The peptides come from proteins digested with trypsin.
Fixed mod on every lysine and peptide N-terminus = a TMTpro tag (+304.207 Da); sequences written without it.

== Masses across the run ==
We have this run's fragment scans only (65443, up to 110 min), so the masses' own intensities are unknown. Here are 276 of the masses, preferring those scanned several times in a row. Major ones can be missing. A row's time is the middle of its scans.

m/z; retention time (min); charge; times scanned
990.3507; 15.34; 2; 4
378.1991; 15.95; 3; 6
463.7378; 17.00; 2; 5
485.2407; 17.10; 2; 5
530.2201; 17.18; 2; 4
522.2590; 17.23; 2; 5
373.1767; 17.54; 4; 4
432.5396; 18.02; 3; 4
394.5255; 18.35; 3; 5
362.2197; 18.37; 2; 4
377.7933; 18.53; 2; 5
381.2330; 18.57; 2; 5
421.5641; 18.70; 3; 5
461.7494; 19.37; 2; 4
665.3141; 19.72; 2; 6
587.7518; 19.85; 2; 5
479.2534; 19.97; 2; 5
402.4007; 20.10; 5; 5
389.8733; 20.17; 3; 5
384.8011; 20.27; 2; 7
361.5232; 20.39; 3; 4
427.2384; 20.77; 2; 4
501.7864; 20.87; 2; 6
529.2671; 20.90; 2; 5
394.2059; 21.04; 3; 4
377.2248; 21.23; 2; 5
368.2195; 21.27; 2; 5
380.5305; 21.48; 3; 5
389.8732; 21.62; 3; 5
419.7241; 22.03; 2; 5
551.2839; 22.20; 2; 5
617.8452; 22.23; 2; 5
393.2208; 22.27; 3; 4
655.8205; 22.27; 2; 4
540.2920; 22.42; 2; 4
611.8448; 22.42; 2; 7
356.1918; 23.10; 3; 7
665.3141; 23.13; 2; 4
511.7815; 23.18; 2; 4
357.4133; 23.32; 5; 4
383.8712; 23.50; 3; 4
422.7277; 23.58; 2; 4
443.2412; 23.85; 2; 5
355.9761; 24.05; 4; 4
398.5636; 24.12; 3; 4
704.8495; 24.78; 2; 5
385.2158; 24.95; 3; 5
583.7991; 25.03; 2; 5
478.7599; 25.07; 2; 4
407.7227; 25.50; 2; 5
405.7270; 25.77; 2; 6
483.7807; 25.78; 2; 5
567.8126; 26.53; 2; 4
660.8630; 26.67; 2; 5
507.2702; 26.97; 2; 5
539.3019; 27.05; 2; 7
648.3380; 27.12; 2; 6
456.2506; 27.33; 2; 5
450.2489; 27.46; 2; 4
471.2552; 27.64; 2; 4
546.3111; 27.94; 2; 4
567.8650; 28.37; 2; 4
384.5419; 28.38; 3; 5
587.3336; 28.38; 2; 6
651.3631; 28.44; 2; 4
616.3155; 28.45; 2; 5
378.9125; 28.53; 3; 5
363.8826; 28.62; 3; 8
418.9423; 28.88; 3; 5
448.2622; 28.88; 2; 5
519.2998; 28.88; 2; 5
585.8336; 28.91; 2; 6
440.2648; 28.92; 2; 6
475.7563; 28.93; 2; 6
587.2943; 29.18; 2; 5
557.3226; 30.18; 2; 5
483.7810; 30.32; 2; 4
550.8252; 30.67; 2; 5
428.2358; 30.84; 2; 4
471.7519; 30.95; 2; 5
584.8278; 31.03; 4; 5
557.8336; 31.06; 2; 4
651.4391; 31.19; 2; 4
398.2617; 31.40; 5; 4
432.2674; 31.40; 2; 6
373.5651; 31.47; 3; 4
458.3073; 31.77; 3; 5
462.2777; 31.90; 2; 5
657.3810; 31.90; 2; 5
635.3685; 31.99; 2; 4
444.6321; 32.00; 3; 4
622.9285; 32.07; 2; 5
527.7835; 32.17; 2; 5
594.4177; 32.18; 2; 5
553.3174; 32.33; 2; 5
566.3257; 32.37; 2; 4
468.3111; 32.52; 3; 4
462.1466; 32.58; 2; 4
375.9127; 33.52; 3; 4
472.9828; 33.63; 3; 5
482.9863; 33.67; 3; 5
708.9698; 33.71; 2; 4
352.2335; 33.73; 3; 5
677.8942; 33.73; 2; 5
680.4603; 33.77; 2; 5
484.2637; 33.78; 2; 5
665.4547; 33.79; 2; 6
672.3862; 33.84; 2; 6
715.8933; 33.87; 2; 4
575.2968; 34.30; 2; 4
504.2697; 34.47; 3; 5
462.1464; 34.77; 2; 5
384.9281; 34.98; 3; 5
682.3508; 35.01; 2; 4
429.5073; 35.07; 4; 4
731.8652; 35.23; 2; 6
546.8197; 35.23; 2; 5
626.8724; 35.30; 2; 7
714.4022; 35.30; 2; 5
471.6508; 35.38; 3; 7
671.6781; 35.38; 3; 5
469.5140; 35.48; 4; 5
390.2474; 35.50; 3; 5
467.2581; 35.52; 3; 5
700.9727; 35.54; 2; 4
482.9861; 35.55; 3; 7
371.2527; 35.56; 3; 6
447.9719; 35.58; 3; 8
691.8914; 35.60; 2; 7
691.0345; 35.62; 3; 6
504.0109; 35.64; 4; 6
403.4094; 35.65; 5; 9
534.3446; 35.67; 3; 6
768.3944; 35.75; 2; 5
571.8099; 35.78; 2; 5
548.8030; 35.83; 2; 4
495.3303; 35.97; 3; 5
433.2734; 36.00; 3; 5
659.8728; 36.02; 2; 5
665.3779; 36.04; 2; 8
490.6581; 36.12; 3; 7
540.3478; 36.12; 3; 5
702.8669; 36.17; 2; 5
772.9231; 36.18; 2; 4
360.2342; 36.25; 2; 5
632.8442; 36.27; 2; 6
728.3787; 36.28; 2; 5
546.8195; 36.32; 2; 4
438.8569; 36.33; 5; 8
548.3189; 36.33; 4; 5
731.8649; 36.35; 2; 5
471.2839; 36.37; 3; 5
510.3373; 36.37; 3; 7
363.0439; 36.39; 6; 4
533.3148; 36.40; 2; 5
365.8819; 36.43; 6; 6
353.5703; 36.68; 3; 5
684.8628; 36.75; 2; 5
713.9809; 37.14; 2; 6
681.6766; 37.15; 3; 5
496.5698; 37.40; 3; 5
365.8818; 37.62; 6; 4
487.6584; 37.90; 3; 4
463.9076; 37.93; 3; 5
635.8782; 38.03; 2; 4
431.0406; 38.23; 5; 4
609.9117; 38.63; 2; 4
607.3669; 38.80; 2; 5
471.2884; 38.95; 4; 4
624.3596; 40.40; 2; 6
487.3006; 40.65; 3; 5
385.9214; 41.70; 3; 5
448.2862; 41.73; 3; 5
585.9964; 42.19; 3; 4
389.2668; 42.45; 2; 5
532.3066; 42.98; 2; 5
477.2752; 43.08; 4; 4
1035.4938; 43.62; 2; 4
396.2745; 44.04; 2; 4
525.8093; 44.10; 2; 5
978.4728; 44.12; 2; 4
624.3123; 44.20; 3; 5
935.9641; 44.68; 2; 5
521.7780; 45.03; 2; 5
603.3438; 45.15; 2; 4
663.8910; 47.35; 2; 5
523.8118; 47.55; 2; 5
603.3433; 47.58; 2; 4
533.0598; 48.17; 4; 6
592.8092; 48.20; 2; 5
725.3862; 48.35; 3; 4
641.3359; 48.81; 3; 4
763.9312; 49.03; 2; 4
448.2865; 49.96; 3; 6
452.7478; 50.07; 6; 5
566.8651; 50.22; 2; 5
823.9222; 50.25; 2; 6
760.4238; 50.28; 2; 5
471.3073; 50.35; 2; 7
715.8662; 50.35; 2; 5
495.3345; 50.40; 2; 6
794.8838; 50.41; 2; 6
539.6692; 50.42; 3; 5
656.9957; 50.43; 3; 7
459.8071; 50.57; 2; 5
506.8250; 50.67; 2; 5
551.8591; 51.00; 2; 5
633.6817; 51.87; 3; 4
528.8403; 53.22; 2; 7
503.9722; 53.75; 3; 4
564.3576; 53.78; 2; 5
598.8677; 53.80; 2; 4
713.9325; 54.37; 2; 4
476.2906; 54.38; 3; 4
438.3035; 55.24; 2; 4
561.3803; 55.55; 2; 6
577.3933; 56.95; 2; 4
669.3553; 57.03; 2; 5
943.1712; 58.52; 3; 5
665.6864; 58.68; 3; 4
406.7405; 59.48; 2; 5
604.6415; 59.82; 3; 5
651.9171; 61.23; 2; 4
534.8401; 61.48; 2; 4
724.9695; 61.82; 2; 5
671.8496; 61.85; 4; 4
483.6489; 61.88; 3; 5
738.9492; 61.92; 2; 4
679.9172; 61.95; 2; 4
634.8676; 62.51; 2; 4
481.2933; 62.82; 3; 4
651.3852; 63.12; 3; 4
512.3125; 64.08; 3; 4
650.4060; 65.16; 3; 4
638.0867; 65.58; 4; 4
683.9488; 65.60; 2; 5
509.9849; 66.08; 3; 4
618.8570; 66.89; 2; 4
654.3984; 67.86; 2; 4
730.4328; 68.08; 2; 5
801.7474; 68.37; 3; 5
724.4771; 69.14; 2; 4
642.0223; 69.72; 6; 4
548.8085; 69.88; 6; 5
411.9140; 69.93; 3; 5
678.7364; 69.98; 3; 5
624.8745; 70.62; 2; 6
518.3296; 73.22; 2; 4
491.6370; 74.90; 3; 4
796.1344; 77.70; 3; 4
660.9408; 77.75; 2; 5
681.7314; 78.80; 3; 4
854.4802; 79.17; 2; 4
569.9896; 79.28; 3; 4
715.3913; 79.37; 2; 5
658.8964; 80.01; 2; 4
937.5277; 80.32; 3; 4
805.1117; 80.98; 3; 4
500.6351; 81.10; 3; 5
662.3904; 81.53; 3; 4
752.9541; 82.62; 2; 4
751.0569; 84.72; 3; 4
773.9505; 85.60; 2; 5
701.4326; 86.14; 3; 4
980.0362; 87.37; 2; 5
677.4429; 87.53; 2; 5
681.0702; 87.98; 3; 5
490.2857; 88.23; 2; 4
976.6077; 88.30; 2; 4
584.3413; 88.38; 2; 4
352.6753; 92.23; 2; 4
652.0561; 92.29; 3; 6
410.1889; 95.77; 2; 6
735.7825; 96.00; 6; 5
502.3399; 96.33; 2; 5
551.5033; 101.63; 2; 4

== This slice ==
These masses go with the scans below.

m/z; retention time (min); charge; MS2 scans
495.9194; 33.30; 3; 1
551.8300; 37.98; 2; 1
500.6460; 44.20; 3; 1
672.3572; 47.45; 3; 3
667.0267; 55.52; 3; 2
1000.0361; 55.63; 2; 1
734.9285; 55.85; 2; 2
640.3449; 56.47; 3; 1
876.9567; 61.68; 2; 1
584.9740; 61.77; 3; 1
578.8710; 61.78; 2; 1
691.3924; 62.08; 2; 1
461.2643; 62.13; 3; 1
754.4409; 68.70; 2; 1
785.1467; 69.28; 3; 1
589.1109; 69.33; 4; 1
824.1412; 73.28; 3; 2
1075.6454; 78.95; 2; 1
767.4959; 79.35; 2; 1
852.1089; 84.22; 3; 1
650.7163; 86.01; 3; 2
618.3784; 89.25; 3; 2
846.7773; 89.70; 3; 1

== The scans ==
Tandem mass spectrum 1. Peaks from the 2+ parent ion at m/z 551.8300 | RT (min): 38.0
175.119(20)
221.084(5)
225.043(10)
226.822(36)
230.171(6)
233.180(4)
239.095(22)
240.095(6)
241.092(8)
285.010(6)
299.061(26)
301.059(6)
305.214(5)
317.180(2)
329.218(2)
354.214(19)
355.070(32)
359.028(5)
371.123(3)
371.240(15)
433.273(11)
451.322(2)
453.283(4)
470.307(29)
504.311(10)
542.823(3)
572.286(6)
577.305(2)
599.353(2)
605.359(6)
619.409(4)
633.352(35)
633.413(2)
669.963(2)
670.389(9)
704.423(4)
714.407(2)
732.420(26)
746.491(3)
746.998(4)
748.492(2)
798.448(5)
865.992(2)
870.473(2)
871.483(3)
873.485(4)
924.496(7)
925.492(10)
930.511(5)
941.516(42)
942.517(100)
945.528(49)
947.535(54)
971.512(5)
Candidates: {"QAEVPVR": "very high"}
Peak identities:
ion	m/z
y1	175.119
tag ion	305.214
y3-17	354.214
y3	371.240
b1	433.273
y4-17	453.283
y4	470.307
b2	504.311
precursor-18(2+)	542.823
y5	599.353
a3	605.359
b3	633.352
y6	670.389
a4	704.423
b4-18	714.407
b4	732.420

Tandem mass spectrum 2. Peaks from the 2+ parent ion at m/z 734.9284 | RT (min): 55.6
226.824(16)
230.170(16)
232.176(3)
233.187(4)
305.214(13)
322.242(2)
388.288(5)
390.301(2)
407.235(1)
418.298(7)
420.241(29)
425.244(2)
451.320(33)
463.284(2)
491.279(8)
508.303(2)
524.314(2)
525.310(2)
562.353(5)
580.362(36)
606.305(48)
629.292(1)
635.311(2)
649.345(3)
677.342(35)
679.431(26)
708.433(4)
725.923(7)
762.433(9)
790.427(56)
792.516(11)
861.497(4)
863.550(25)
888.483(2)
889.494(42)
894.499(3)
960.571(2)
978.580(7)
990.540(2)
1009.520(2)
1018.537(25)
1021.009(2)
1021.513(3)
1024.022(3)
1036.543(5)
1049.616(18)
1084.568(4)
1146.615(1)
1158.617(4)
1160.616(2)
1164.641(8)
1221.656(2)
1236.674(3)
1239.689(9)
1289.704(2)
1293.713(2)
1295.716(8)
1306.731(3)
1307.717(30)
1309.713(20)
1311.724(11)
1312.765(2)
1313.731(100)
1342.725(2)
Candidates: {"DADALVEK": "very high"}
Peak identities:
ion	m/z
tag ion	305.214
b1	420.241
y1	451.320
a2	463.284
b2	491.279
y7(2+)	525.310
y2-18	562.353
y2	580.362
b3	606.305
a4	649.345
b4	677.342
y3	679.431
precursor-18(2+)	725.923
a5	762.433
b5	790.427
y4	792.516
a6	861.497
y5	863.550
b6	889.494
y6-18	960.571
y6	978.580
a7	990.540
b7	1018.537
y7	1049.616

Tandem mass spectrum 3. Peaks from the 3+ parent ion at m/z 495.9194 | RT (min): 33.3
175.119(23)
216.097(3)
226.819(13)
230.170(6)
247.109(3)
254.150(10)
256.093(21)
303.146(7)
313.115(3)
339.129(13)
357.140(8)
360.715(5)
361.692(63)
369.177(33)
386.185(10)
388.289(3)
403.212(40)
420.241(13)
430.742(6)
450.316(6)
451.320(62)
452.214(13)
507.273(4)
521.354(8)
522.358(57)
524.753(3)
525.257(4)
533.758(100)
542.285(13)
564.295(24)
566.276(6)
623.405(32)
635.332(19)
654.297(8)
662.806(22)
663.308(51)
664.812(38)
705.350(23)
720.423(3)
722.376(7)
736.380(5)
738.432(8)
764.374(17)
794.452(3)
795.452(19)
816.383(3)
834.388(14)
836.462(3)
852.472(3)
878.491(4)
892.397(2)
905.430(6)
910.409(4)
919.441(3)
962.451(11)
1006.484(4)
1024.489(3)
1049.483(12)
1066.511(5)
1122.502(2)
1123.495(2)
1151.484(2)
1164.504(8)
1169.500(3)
Candidates: {"DSGAEYRPMR": "very high"}
Peak identities:
ion	m/z
y1	175.119
internal SGA	216.097
y5(2+)	361.692
y3-17	386.185
y3	403.212
b1	420.241
b2	507.273
y9-18(2+)	524.753
y9(2+)	533.758
y4-17	542.285
b3	564.295
b4	635.332
y5-17	705.350
y5	722.376
a5	736.380
b5	764.374
y6-17	834.388
y7-17	905.430
y8-17	962.451
y9-17	1049.483
y9	1066.511

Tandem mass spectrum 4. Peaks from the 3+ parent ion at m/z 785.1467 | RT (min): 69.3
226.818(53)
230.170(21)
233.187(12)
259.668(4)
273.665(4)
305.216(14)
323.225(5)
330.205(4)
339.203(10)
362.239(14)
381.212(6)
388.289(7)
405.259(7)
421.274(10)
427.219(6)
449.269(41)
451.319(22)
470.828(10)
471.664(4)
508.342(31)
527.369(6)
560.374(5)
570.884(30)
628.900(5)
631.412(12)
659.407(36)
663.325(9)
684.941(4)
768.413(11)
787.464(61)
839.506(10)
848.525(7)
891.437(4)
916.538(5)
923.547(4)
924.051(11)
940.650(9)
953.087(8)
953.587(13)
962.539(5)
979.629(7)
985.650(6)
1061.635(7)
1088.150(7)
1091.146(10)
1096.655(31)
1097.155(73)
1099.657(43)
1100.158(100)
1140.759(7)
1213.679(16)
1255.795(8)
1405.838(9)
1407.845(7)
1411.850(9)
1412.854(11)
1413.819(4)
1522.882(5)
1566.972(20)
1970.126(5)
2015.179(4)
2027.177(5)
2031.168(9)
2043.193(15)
Candidates: {"GSPIQPTLDSLKGK": "very high"}
Peak identities:
ion	m/z
tag ion	305.216
internal PIQ	339.203
b1	362.239
a2	421.274
internal PTLD	427.219
b2	449.269
y1	451.319
y3(2+)	470.828
y2	508.342
y4(2+)	527.369
y5(2+)	570.884
a4	631.412
b4	659.407
y7(2+)	684.941
b5	787.464
y10-17(2+)	839.506
b12(2+)	923.547
y3	940.650
y12(2+)	953.087
y12(2+) isotope	953.587
y5	1140.759
b9	1213.679
y6	1255.795
y9	1566.972

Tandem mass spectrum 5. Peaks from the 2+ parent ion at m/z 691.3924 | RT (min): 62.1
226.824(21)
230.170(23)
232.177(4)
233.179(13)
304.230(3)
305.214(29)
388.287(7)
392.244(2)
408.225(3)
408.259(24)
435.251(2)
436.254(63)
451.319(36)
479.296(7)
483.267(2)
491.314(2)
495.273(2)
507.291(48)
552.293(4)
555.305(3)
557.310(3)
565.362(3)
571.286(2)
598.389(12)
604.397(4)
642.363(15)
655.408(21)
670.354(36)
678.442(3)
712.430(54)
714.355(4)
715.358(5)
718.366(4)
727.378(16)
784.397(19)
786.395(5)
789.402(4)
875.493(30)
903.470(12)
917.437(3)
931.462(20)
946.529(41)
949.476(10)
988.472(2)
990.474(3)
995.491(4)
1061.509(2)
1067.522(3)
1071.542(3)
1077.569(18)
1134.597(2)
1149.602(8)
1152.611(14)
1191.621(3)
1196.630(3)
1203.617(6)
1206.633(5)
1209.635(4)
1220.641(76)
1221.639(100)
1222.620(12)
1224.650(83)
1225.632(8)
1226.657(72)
Candidates: {"MAYGGFK": "very high"}
Peak identities:
ion	m/z
tag ion	305.214
a1	408.259
b1	436.254
y1	451.319
a2	479.296
b2	507.291
y2	598.389
a3	642.363
y3	655.408
b3	670.354
y4	712.430
b4	727.378
b5	784.397
y5	875.493
a6	903.470
b6	931.462
y6	946.529

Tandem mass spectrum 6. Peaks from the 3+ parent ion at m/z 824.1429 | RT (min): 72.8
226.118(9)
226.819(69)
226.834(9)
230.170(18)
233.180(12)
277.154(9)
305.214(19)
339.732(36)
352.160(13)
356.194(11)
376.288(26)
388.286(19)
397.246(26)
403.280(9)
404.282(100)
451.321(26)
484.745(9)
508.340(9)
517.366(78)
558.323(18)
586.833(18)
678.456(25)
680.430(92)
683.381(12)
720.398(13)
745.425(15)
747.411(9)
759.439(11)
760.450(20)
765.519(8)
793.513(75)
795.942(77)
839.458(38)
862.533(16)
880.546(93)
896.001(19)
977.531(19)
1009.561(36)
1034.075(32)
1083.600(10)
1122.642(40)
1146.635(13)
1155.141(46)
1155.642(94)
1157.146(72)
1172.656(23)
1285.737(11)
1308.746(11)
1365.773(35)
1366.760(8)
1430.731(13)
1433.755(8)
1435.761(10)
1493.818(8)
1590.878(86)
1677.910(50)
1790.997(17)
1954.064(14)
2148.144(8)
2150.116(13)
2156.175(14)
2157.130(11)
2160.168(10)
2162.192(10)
Candidates: {"VIYLSPQGSVLTDDKAR": "very high"}
Peak identities:
ion	m/z
internal PQ	226.118
internal IY	277.154
tag ion	305.214
y3(2+)	339.732
a1	376.288
y4(2+)	397.246
b1	404.282
b2	517.366
y3	678.456
b3	680.430
y10(2+)	683.381
y11(2+)	747.411
a4	765.519
b4	793.513
y12(2+)	795.942
y13(2+)	839.458
b5-18	862.533
b5	880.546
y14(2+)	896.001
y15(2+)	977.531
y6	1009.561
y16(2+)	1034.075
y7	1122.642
y9	1308.746
y10	1365.773
y11	1493.818
y12	1590.878
y14	1790.997
y15	1954.064

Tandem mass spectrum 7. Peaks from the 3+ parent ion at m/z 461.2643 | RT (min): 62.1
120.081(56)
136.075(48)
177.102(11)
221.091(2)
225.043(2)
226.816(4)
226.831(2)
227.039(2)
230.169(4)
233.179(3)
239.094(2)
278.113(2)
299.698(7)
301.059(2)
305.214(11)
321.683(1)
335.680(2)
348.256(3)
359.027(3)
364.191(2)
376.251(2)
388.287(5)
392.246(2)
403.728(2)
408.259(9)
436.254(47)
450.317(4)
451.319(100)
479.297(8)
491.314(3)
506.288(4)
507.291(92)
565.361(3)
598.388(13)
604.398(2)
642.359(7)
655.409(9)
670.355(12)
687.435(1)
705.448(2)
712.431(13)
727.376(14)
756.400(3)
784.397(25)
The same neutral mass as scan 5, in a different charge state and at about the same time. Recurring here: scan 5's b2, b3, b4, b5, y1, y2, y3 and y4.
Candidates: {"MAYGGFK": "very high"}
Peak identities:
ion	m/z
F immonium	120.081
Y immonium	136.075
internal YG	221.091
internal YGG	278.113
y2(2+)	299.698
tag ion	305.214
a1	408.259
b1	436.254
y1	451.319
a2	479.297
b2	507.291
y2	598.388
a3	642.359
y3	655.409
b3	670.355
y4	712.431
b4	727.376
a5	756.400
b5	784.397

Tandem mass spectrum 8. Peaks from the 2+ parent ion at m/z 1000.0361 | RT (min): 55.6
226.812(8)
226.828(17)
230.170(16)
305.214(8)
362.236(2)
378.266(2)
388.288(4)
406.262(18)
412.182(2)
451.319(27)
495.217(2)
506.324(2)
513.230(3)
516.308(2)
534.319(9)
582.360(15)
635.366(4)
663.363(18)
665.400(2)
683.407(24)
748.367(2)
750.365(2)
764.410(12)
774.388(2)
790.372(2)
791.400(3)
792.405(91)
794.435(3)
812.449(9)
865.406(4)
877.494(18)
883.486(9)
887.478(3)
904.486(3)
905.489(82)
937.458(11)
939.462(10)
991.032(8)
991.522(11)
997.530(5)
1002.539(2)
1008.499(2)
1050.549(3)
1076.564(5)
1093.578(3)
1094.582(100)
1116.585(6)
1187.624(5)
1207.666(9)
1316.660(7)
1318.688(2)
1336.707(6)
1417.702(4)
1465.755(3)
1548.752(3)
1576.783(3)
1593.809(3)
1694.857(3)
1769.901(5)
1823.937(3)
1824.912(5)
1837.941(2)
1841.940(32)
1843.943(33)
Candidates: {"TQQ(deam)EIPNAETMK": "very high"}
Peak identities:
ion	m/z
tag ion	305.214
a1	378.266
b1	406.262
internal PNAE	412.182
y1	451.319
a2	506.324
internal PNAET	513.230
b2-18	516.308
b2	534.319
y2	582.360
a3	635.366
b3	663.363
y3-18	665.400
y3	683.407
a4	764.410
b4-18	774.388
b4	792.405
y4-18	794.435
y4	812.449
a5	877.494
y5	883.486
b5-18	887.478
b5	905.489
precursor-18(2+)	991.032
precursor-17(2+)	991.522
y6	997.530
b6	1002.539
y7-18	1076.564
y7	1094.582
b7	1116.585
b8	1187.624
y8	1207.666
b9	1316.660
y9-18	1318.688
y9	1336.707
b10	1417.702
y10	1465.755
b11	1548.752
y11-17	1576.783
y11	1593.809

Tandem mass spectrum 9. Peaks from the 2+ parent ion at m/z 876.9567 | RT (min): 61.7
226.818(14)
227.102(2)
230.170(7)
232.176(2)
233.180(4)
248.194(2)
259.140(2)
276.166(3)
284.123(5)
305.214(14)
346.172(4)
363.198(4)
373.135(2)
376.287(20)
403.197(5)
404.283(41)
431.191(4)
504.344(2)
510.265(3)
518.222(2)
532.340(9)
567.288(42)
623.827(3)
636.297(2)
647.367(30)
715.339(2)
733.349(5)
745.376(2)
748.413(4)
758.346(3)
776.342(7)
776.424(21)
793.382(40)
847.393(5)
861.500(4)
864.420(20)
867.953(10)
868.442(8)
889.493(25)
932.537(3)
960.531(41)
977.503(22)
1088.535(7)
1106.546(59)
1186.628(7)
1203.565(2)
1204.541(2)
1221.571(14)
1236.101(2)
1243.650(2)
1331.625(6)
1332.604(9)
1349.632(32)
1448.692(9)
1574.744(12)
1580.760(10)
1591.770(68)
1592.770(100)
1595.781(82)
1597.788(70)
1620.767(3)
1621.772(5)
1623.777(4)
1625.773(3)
Candidates: {"VQDELAPEGFSTR": "very high"}
Peak identities:
ion	m/z
internal PE	227.102
y2-17	259.140
y2	276.166
internal PEG	284.123
tag ion	305.214
y3-17	346.172
y3	363.198
internal QDE	373.135
a1	376.287
b1	404.283
internal PEGF	431.191
a2	504.344
y4	510.265
internal PEGFS	518.222
b2	532.340
y5	567.288
b3	647.367
y7	793.382
y8-17	847.393
a5	861.500
y8	864.420
precursor-18(2+)	867.953
precursor-17(2+)	868.442
b5	889.493
a6	932.537
b6	960.531
y9	977.503
y10-18	1088.535
y10	1106.546
b8	1186.628
y11-18	1203.565
y11-17	1204.541
y11	1221.571
b9	1243.650
y12-18	1331.625
y12-17	1332.604
y12	1349.632

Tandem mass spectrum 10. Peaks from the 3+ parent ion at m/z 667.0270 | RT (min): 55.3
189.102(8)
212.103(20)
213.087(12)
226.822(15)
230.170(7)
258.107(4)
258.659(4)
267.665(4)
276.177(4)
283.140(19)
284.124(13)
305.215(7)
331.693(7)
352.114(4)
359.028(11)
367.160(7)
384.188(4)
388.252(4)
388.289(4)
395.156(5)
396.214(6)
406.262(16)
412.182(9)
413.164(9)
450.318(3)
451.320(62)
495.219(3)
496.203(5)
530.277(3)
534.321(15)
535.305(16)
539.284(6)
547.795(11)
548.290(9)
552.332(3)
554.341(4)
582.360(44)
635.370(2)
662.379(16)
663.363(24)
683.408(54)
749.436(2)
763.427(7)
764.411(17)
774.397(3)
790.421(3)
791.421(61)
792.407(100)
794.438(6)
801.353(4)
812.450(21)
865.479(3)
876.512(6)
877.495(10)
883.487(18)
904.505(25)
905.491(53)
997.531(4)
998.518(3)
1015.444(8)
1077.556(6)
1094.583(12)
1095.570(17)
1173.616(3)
The same neutral mass as scan 8, at another charge and at about the same time. A modification may sit on another residue here, which would move the fragments between the two sites. The peaks in common include scan 8's b1, b2, y1, y2, y3, y4 and y5.
Candidates: {"TQQEIPN(deam)AETMK": "moderate", "TQQ(deam)EIPNAETMK": "very low"}
The peaks do not settle the modification site.
Peak identities (top candidate):
ion	m/z
internal PN(deam)	213.087
internal QE	258.107
internal PN(deam)A	284.124
tag ion	305.215
b1	406.262
internal PN(deam)AE	413.164
y1	451.320
b2	534.321
y7-18(2+)	539.284
y7(2+)	548.290
y2	582.360
b3	662.379
y3	683.408
a4	763.427
b4-17	774.397
b4	791.421
y4-18	794.438
y4	812.450
y5-18	865.479
a5	876.512
y5	883.487
b5	904.505
y6	998.518
y7-18	1077.556
y7	1095.570

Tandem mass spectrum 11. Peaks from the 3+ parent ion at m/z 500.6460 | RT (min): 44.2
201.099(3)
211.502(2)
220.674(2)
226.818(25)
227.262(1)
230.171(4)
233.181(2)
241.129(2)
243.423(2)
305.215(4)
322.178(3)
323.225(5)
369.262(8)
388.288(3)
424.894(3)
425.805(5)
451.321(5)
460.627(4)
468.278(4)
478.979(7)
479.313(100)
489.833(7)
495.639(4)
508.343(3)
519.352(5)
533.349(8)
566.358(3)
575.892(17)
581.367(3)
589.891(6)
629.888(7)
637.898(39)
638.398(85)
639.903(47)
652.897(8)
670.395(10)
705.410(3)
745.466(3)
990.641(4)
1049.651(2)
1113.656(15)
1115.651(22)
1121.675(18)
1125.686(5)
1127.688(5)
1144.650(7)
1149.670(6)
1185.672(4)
Candidates: {"KLQSIM(ox)R": "high"}
Peak identities:
ion	m/z
tag ion	305.215
b1(2+)	369.262
b2(2+)	425.805
precursor-64(3+)	479.313
b3(2+)	489.833
b4(2+)	533.349
b5(2+)	589.891

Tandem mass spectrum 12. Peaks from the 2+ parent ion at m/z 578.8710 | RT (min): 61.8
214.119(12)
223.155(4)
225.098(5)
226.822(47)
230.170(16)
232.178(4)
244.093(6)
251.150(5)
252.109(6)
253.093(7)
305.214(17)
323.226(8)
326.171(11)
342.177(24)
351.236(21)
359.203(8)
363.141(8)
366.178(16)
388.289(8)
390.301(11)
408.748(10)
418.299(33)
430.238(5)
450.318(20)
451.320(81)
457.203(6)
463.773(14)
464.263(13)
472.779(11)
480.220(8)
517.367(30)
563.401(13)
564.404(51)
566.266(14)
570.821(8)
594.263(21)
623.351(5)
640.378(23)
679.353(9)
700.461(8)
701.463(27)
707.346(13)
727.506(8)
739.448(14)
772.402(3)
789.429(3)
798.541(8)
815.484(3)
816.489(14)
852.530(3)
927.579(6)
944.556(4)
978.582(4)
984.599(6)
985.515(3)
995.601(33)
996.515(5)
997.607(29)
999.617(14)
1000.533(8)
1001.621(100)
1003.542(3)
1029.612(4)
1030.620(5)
Candidates: {"LVPIAPSR": "high"}
Peak identities:
ion	m/z
tag ion	305.214
y3-17	342.177
y3	359.203
a1	390.301
b1	418.299
y4	430.238
b2	517.367
y6-17	623.351
y6	640.378
b4	727.506
y7	739.448
b5	798.541

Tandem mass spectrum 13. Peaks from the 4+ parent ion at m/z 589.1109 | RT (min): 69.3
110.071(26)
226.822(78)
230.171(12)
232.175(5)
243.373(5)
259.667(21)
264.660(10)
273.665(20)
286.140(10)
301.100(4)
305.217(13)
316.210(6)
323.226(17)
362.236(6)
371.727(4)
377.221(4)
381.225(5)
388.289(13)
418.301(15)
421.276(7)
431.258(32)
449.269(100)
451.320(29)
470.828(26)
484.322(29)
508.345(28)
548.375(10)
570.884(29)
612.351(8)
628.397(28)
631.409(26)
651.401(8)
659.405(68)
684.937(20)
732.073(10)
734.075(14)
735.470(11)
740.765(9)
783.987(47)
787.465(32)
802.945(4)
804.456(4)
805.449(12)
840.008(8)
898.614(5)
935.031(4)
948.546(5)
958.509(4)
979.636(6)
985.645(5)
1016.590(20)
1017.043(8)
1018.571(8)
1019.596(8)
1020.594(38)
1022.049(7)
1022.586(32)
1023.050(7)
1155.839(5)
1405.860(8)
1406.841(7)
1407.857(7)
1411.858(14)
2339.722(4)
Same neutral mass as scan 4, at another charge and at about the same time. The peaks in common include scan 4's b2, b4, b5, y1, y2, y3(2+), y5(2+) and y7(2+).
Candidates: {"GSPIQPTLDSLKGK": "very high"}
Peak identities:
ion	m/z
tag ion	305.217
b1	362.236
a2	421.276
b2-18	431.258
b2	449.269
y1	451.320
y3(2+)	470.828
y2	508.345
y5(2+)	570.884
y6(2+)	628.397
a4	631.409
b4	659.405
y7(2+)	684.937
y8(2+)	735.470
y9(2+)	783.987
b5	787.465

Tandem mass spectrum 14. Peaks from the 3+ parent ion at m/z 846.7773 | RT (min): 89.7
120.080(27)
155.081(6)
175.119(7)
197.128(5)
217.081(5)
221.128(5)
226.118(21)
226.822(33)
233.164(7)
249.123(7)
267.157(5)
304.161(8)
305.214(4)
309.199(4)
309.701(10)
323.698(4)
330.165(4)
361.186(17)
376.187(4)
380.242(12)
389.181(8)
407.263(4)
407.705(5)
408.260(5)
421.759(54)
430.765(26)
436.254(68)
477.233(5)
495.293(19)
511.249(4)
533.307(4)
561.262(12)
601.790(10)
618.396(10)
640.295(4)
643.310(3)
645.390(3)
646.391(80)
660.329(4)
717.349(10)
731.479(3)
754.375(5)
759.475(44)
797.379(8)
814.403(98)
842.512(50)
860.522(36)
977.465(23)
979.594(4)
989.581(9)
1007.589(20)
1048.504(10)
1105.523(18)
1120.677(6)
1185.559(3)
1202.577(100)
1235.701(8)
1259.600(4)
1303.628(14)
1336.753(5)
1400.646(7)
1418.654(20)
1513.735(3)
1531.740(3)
Candidates: {"MPIITFIDTPGAYPGVGAEER": "very high"}
Peak identities:
ion	m/z
F immonium	120.080
internal PG	155.081
y1	175.119
internal DT	217.081
internal TF-28	221.128
internal PGA	226.118
internal TF	249.123
y2	304.161
tag ion	305.214
internal IDT	330.165
internal FID	376.187
internal PGAY	389.181
y8(2+)	407.705
a1	408.260
b1	436.254
internal TFID	477.233
internal PGVGAE	511.249
b2	533.307
y5	561.262
y12(2+)	601.790
a3	618.396
b3	646.391
y6	660.329
y7	717.349
a4	731.479
b4	759.475
y8-17	797.379
y8	814.403
b5-18	842.512
b5	860.522
y9	977.465
a6	979.594
b6-18	989.581
b6	1007.589
y10	1048.504
y11	1105.523
b7	1120.677
y12-17	1185.559
y12	1202.577
b8	1235.701
y13	1303.628
b9	1336.753
y14-18	1400.646
y14	1418.654
y15-18	1513.735
y15	1531.740

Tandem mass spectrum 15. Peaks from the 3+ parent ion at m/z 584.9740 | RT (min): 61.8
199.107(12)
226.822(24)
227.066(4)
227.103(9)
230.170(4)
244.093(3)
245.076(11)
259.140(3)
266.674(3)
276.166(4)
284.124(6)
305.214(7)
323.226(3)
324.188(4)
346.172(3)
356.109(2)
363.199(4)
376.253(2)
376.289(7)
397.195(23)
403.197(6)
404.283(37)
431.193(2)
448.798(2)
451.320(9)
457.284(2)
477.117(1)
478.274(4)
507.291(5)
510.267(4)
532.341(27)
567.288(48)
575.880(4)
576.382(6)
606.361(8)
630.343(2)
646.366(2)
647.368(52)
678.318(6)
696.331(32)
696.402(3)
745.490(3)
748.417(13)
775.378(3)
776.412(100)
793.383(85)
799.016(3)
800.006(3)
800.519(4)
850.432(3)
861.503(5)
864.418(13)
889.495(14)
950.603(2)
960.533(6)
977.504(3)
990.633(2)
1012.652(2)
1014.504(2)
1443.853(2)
The same neutral mass as scan 9, at another charge and at about the same time. Recurring here: scan 9's b6, y2, y3, y4, y5, y7, y8 and y9.
Candidates: {"VQDELAPEGFSTR": "very high"}
Peak identities:
ion	m/z
internal PE-28	199.107
internal DE-18	227.066
internal PE	227.103
internal QD	244.093
internal DE	245.076
y2-17	259.140
y2	276.166
internal PEG	284.124
tag ion	305.214
y3-17	346.172
y3	363.199
a1	376.289
y7(2+)	397.195
b1	404.283
internal PEGF	431.193
y4	510.267
b2	532.341
y5	567.288
b3-17	630.343
b3	647.368
y6-18	678.318
y6	696.331
a4	748.417
y7-18	775.378
b4	776.412
y7	793.383
a5	861.503
y8	864.418
b5	889.495
b6	960.533
y9	977.504

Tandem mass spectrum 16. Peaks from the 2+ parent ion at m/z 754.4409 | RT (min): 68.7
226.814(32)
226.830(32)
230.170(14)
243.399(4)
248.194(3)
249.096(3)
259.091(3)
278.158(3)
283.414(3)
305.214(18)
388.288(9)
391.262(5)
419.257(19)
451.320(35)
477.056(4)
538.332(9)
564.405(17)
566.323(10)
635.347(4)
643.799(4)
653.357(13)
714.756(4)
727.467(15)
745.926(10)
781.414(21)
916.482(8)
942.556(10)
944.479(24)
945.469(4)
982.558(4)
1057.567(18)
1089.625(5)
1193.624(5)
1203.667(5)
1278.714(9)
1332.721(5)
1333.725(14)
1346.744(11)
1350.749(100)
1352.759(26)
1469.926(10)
Candidates: {"NFSQYLK": "very high"}
Peak identities:
ion	m/z
tag ion	305.214
a1	391.262
b1	419.257
y1	451.320
a2	538.332
y2	564.405
b2	566.323
b3-18	635.347
b3	653.357
y3	727.467
precursor-17(2+)	745.926
b4	781.414
a5	916.482
y5	942.556
b5	944.479
b6	1057.567
y6	1089.625

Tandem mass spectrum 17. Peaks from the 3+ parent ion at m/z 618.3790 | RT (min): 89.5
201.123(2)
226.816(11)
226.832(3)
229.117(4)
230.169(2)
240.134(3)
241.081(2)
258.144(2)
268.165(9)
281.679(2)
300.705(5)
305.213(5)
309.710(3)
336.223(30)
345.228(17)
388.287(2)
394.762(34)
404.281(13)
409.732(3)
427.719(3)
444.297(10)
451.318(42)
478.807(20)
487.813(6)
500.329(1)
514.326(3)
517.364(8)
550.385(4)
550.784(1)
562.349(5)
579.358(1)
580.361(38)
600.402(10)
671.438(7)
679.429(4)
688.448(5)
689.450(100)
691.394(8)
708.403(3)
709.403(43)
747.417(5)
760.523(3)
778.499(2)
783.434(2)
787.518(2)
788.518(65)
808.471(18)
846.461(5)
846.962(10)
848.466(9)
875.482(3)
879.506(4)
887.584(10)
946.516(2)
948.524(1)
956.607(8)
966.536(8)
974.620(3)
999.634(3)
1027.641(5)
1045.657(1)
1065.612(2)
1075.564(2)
Candidates: {"VLTAVVSAVEEK": "very high"}
Peak identities:
ion	m/z
internal VE-28	201.123
internal VE	229.117
internal VSA-18	240.134
internal VSA	258.144
y2-18(2+)	281.679
tag ion	305.213
b1	404.281
y1	451.318
b2	517.364
y2-18	562.349
y2	580.361
b3-18	600.402
b4-18	671.438
b4	689.450
y3-18	691.394
y3	709.403
a5	760.523
b5	788.518
y4	808.471
y5	879.506
b6	887.584
y6-18	948.524
b7-18	956.607
y6	966.536
b7	974.620
b8-18	1027.641
b8	1045.657
y7	1065.612
Looks chimeric with: ALEEAGAEVEVK/3 at m/z 618.35, with y2 550.385, y3 679.429, b4 747.417, y4 778.499, b6 875.482, b7 946.516

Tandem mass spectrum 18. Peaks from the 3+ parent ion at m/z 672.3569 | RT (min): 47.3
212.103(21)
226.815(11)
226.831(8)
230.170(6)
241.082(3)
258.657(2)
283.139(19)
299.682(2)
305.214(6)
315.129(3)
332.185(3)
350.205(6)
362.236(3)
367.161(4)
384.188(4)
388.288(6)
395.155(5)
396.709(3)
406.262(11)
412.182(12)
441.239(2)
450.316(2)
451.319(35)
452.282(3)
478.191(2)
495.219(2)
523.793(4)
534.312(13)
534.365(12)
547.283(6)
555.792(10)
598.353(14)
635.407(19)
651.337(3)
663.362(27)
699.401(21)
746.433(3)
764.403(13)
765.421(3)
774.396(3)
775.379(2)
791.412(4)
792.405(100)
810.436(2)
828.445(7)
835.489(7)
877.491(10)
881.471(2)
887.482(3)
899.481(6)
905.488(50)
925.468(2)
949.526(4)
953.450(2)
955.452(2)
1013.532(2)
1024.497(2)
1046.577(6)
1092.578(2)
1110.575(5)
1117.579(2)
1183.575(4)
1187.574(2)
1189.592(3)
Against scan 8, the neutral mass is about 15.99 Da heavier. The peaks in common include scan 8's b1, b3, b4, b5 and y1. Shifted by that mass: scan 8's y2 to 598.353, y3 to 699.401, y4 to 828.445, y5 to 899.481, y6 to 1013.532.
Candidates: {"TQQ(deam)EIPNAETM(ox)K": "high", "TQ(deam)QEIPNAETM(ox)K": "very low"}
The peaks do not settle the modification site.
Peak identities (top candidate):
ion	m/z
internal PN	212.103
internal PNA	283.139
y2(2+)	299.682
tag ion	305.214
internal NAE	315.129
y3(2+)	350.205
b1	406.262
internal PNAE	412.182
y5-18(2+)	441.239
y1	451.319
y7-64(2+)	523.793
y7-17(2+)	547.283
y7(2+)	555.792
y2	598.353
y3-64	635.407
b3	663.362
y3	699.401
b4-18	774.396
b4-17	775.379
b4	792.405
y4-18	810.436
y4	828.445
y5-64	835.489
a5	877.491
y5-18	881.471
b5-18	887.482
y5	899.481
b5	905.488
y6-64	949.526
y6	1013.532
y7-64	1046.577
y7	1110.575

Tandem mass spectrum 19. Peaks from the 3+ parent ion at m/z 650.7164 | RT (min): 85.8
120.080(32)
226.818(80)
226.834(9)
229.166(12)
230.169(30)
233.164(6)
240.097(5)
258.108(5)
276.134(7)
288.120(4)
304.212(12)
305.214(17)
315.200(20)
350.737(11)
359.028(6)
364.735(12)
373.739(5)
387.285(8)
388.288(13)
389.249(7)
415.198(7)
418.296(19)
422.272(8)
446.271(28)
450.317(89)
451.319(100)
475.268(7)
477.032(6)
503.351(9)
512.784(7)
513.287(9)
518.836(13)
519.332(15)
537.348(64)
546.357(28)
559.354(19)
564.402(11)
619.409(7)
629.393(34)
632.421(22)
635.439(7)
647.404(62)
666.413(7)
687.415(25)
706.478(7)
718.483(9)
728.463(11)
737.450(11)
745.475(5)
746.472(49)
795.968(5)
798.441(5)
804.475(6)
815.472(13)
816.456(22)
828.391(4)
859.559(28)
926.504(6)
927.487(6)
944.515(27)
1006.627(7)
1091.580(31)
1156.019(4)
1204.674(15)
Candidates: {"LQTVLFQ(deam)QQLGTLR": "low", "LQTVLFQQ(deam)QLGTLR": "low"}
The peaks do not settle the modification site.
Peak identities (top candidate):
ion	m/z
F immonium	120.080
tag ion	305.214
y3	389.249
b1	418.296
y4	446.271
b2	546.357
y5	559.354
a3	619.409
b3-18	629.393
b3	647.404
y6	687.415
a4	718.483
b4-18	728.463
b4	746.472
y7-17	798.441
y7	815.472
b5	859.559
y8-18	926.504
y8-17	927.487
y8	944.515
b6	1006.627
y9	1091.580
y10	1204.674

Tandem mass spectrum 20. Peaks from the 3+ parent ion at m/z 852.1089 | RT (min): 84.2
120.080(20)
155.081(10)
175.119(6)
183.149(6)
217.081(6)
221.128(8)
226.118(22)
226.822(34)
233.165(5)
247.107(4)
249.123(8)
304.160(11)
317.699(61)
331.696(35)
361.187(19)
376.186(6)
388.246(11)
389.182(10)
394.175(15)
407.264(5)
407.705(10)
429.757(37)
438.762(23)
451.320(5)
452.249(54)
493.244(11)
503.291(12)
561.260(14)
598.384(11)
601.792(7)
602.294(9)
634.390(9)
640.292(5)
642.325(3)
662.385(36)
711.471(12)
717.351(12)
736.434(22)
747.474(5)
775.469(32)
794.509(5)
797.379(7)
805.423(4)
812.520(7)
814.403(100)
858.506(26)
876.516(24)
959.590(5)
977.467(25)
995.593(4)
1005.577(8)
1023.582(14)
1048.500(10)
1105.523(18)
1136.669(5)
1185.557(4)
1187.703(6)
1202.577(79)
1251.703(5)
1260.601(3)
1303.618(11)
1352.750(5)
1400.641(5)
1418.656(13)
Against scan 14, the neutral mass is about 15.99 Da heavier. Shared peaks include that scan's y8(2+), y9, y10, y11, y12, y12(2+), y13 and y14. Shifted by that mass: scan 14's b1 to 452.249, b3 to 662.385, b4 to 775.469, b5 to 876.516, b6 to 1023.582.
Candidates: {"M(ox)PIITFIDTPGAYPGVGAEER": "very high"}
Peak identities:
ion	m/z
F immonium	120.080
internal PG	155.081
y1	175.119
internal DT	217.081
internal TF-28	221.128
internal PGA	226.118
internal TF	249.123
y2	304.160
internal FID	376.186
internal PGAY	389.182
y8(2+)	407.705
b1	452.249
y5	561.260
b3-64	598.384
y12(2+)	601.792
y12(2+) isotope	602.294
a3	634.390
y6-18	642.325
b3	662.385
b4-64	711.471
y7	717.351
a4	747.474
b4	775.469
y8-17	797.379
b5-64	812.520
y8	814.403
b5-18	858.506
b5	876.516
b6-64	959.590
y9	977.467
a6	995.593
b6-18	1005.577
b6	1023.582
y10	1048.500
y11	1105.523
b7	1136.669
y12-17	1185.557
b8-64	1187.703
y12	1202.577
b8	1251.703
y13	1303.618
b9	1352.750
y14-18	1400.641
y14	1418.656

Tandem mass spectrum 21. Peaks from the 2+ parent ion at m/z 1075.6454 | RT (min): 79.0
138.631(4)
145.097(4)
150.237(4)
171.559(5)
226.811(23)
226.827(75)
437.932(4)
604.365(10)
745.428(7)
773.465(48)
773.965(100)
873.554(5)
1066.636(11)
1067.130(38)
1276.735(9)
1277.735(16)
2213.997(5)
Candidates: no peptide assigned

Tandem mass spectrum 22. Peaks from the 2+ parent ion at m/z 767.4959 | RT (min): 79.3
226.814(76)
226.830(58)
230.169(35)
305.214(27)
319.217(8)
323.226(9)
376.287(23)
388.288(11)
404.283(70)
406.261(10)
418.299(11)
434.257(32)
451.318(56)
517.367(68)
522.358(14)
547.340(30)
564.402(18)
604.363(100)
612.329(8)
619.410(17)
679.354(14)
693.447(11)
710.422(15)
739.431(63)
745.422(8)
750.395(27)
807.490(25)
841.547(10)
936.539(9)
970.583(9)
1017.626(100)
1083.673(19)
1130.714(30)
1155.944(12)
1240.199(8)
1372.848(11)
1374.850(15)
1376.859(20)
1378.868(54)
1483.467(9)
Candidates: {"VLPLNELK": "very high"}
Peak identities:
ion	m/z
tag ion	305.214
a1	376.287
b1	404.283
y1	451.318
b2	517.367
y2	564.402
y3	693.447
y4	807.490
b5	841.547
b6	970.583
y6	1017.626
b7	1083.673
y7	1130.714

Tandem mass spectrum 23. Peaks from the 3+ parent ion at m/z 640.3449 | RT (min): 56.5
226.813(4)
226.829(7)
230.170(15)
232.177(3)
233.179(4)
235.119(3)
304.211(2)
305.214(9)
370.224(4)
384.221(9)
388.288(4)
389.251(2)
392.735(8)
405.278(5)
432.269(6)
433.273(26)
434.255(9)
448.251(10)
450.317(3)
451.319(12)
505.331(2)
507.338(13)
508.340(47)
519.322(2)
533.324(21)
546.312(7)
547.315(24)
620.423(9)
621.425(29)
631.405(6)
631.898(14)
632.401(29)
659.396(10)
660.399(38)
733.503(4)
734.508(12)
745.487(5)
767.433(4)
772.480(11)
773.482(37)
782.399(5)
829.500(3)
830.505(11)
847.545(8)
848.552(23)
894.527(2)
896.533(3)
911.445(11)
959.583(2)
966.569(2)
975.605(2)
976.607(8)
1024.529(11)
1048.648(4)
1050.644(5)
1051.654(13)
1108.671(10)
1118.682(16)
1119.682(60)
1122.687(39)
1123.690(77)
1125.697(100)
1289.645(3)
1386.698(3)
Candidates: {"EVPHQIETYETLR": "high"}
Peak identities:
ion	m/z
tag ion	305.214
b4(2+)	384.221
y3	389.251
b1	434.255
b5(2+)	448.251
a2	505.331
b2	533.324
b4	767.433
y6	782.399
y7	911.445
y8	1024.529
y10	1289.645
y11	1386.698

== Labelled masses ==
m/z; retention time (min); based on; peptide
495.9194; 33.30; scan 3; DSGAEYRPMR
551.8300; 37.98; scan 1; QAEVPVR
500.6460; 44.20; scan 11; KLQSIM(ox)R
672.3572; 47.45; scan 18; TQQ(deam)EIPNAETM(ox)K (site uncertain)
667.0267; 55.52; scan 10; TQQEIPN(deam)AETMK (uncertain)
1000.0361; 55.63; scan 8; TQQ(deam)EIPNAETMK
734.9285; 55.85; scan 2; DADALVEK
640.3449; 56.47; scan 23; EVPHQIETYETLR
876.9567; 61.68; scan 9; VQDELAPEGFSTR
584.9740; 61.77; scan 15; VQDELAPEGFSTR
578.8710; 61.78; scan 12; LVPIAPSR
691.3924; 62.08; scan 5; MAYGGFK
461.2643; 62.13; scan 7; MAYGGFK
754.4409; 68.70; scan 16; NFSQYLK
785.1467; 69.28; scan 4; GSPIQPTLDSLKGK
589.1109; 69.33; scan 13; GSPIQPTLDSLKGK
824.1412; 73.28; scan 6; VIYLSPQGSVLTDDKAR
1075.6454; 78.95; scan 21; not assigned
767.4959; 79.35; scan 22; VLPLNELK
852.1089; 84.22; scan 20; M(ox)PIITFIDTPGAYPGVGAEER
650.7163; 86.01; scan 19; LQTVLFQ(deam)QQLGTLR (site uncertain)
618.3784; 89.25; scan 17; VLTAVVSAVEEK
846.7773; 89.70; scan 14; MPIITFIDTPGAYPGVGAEER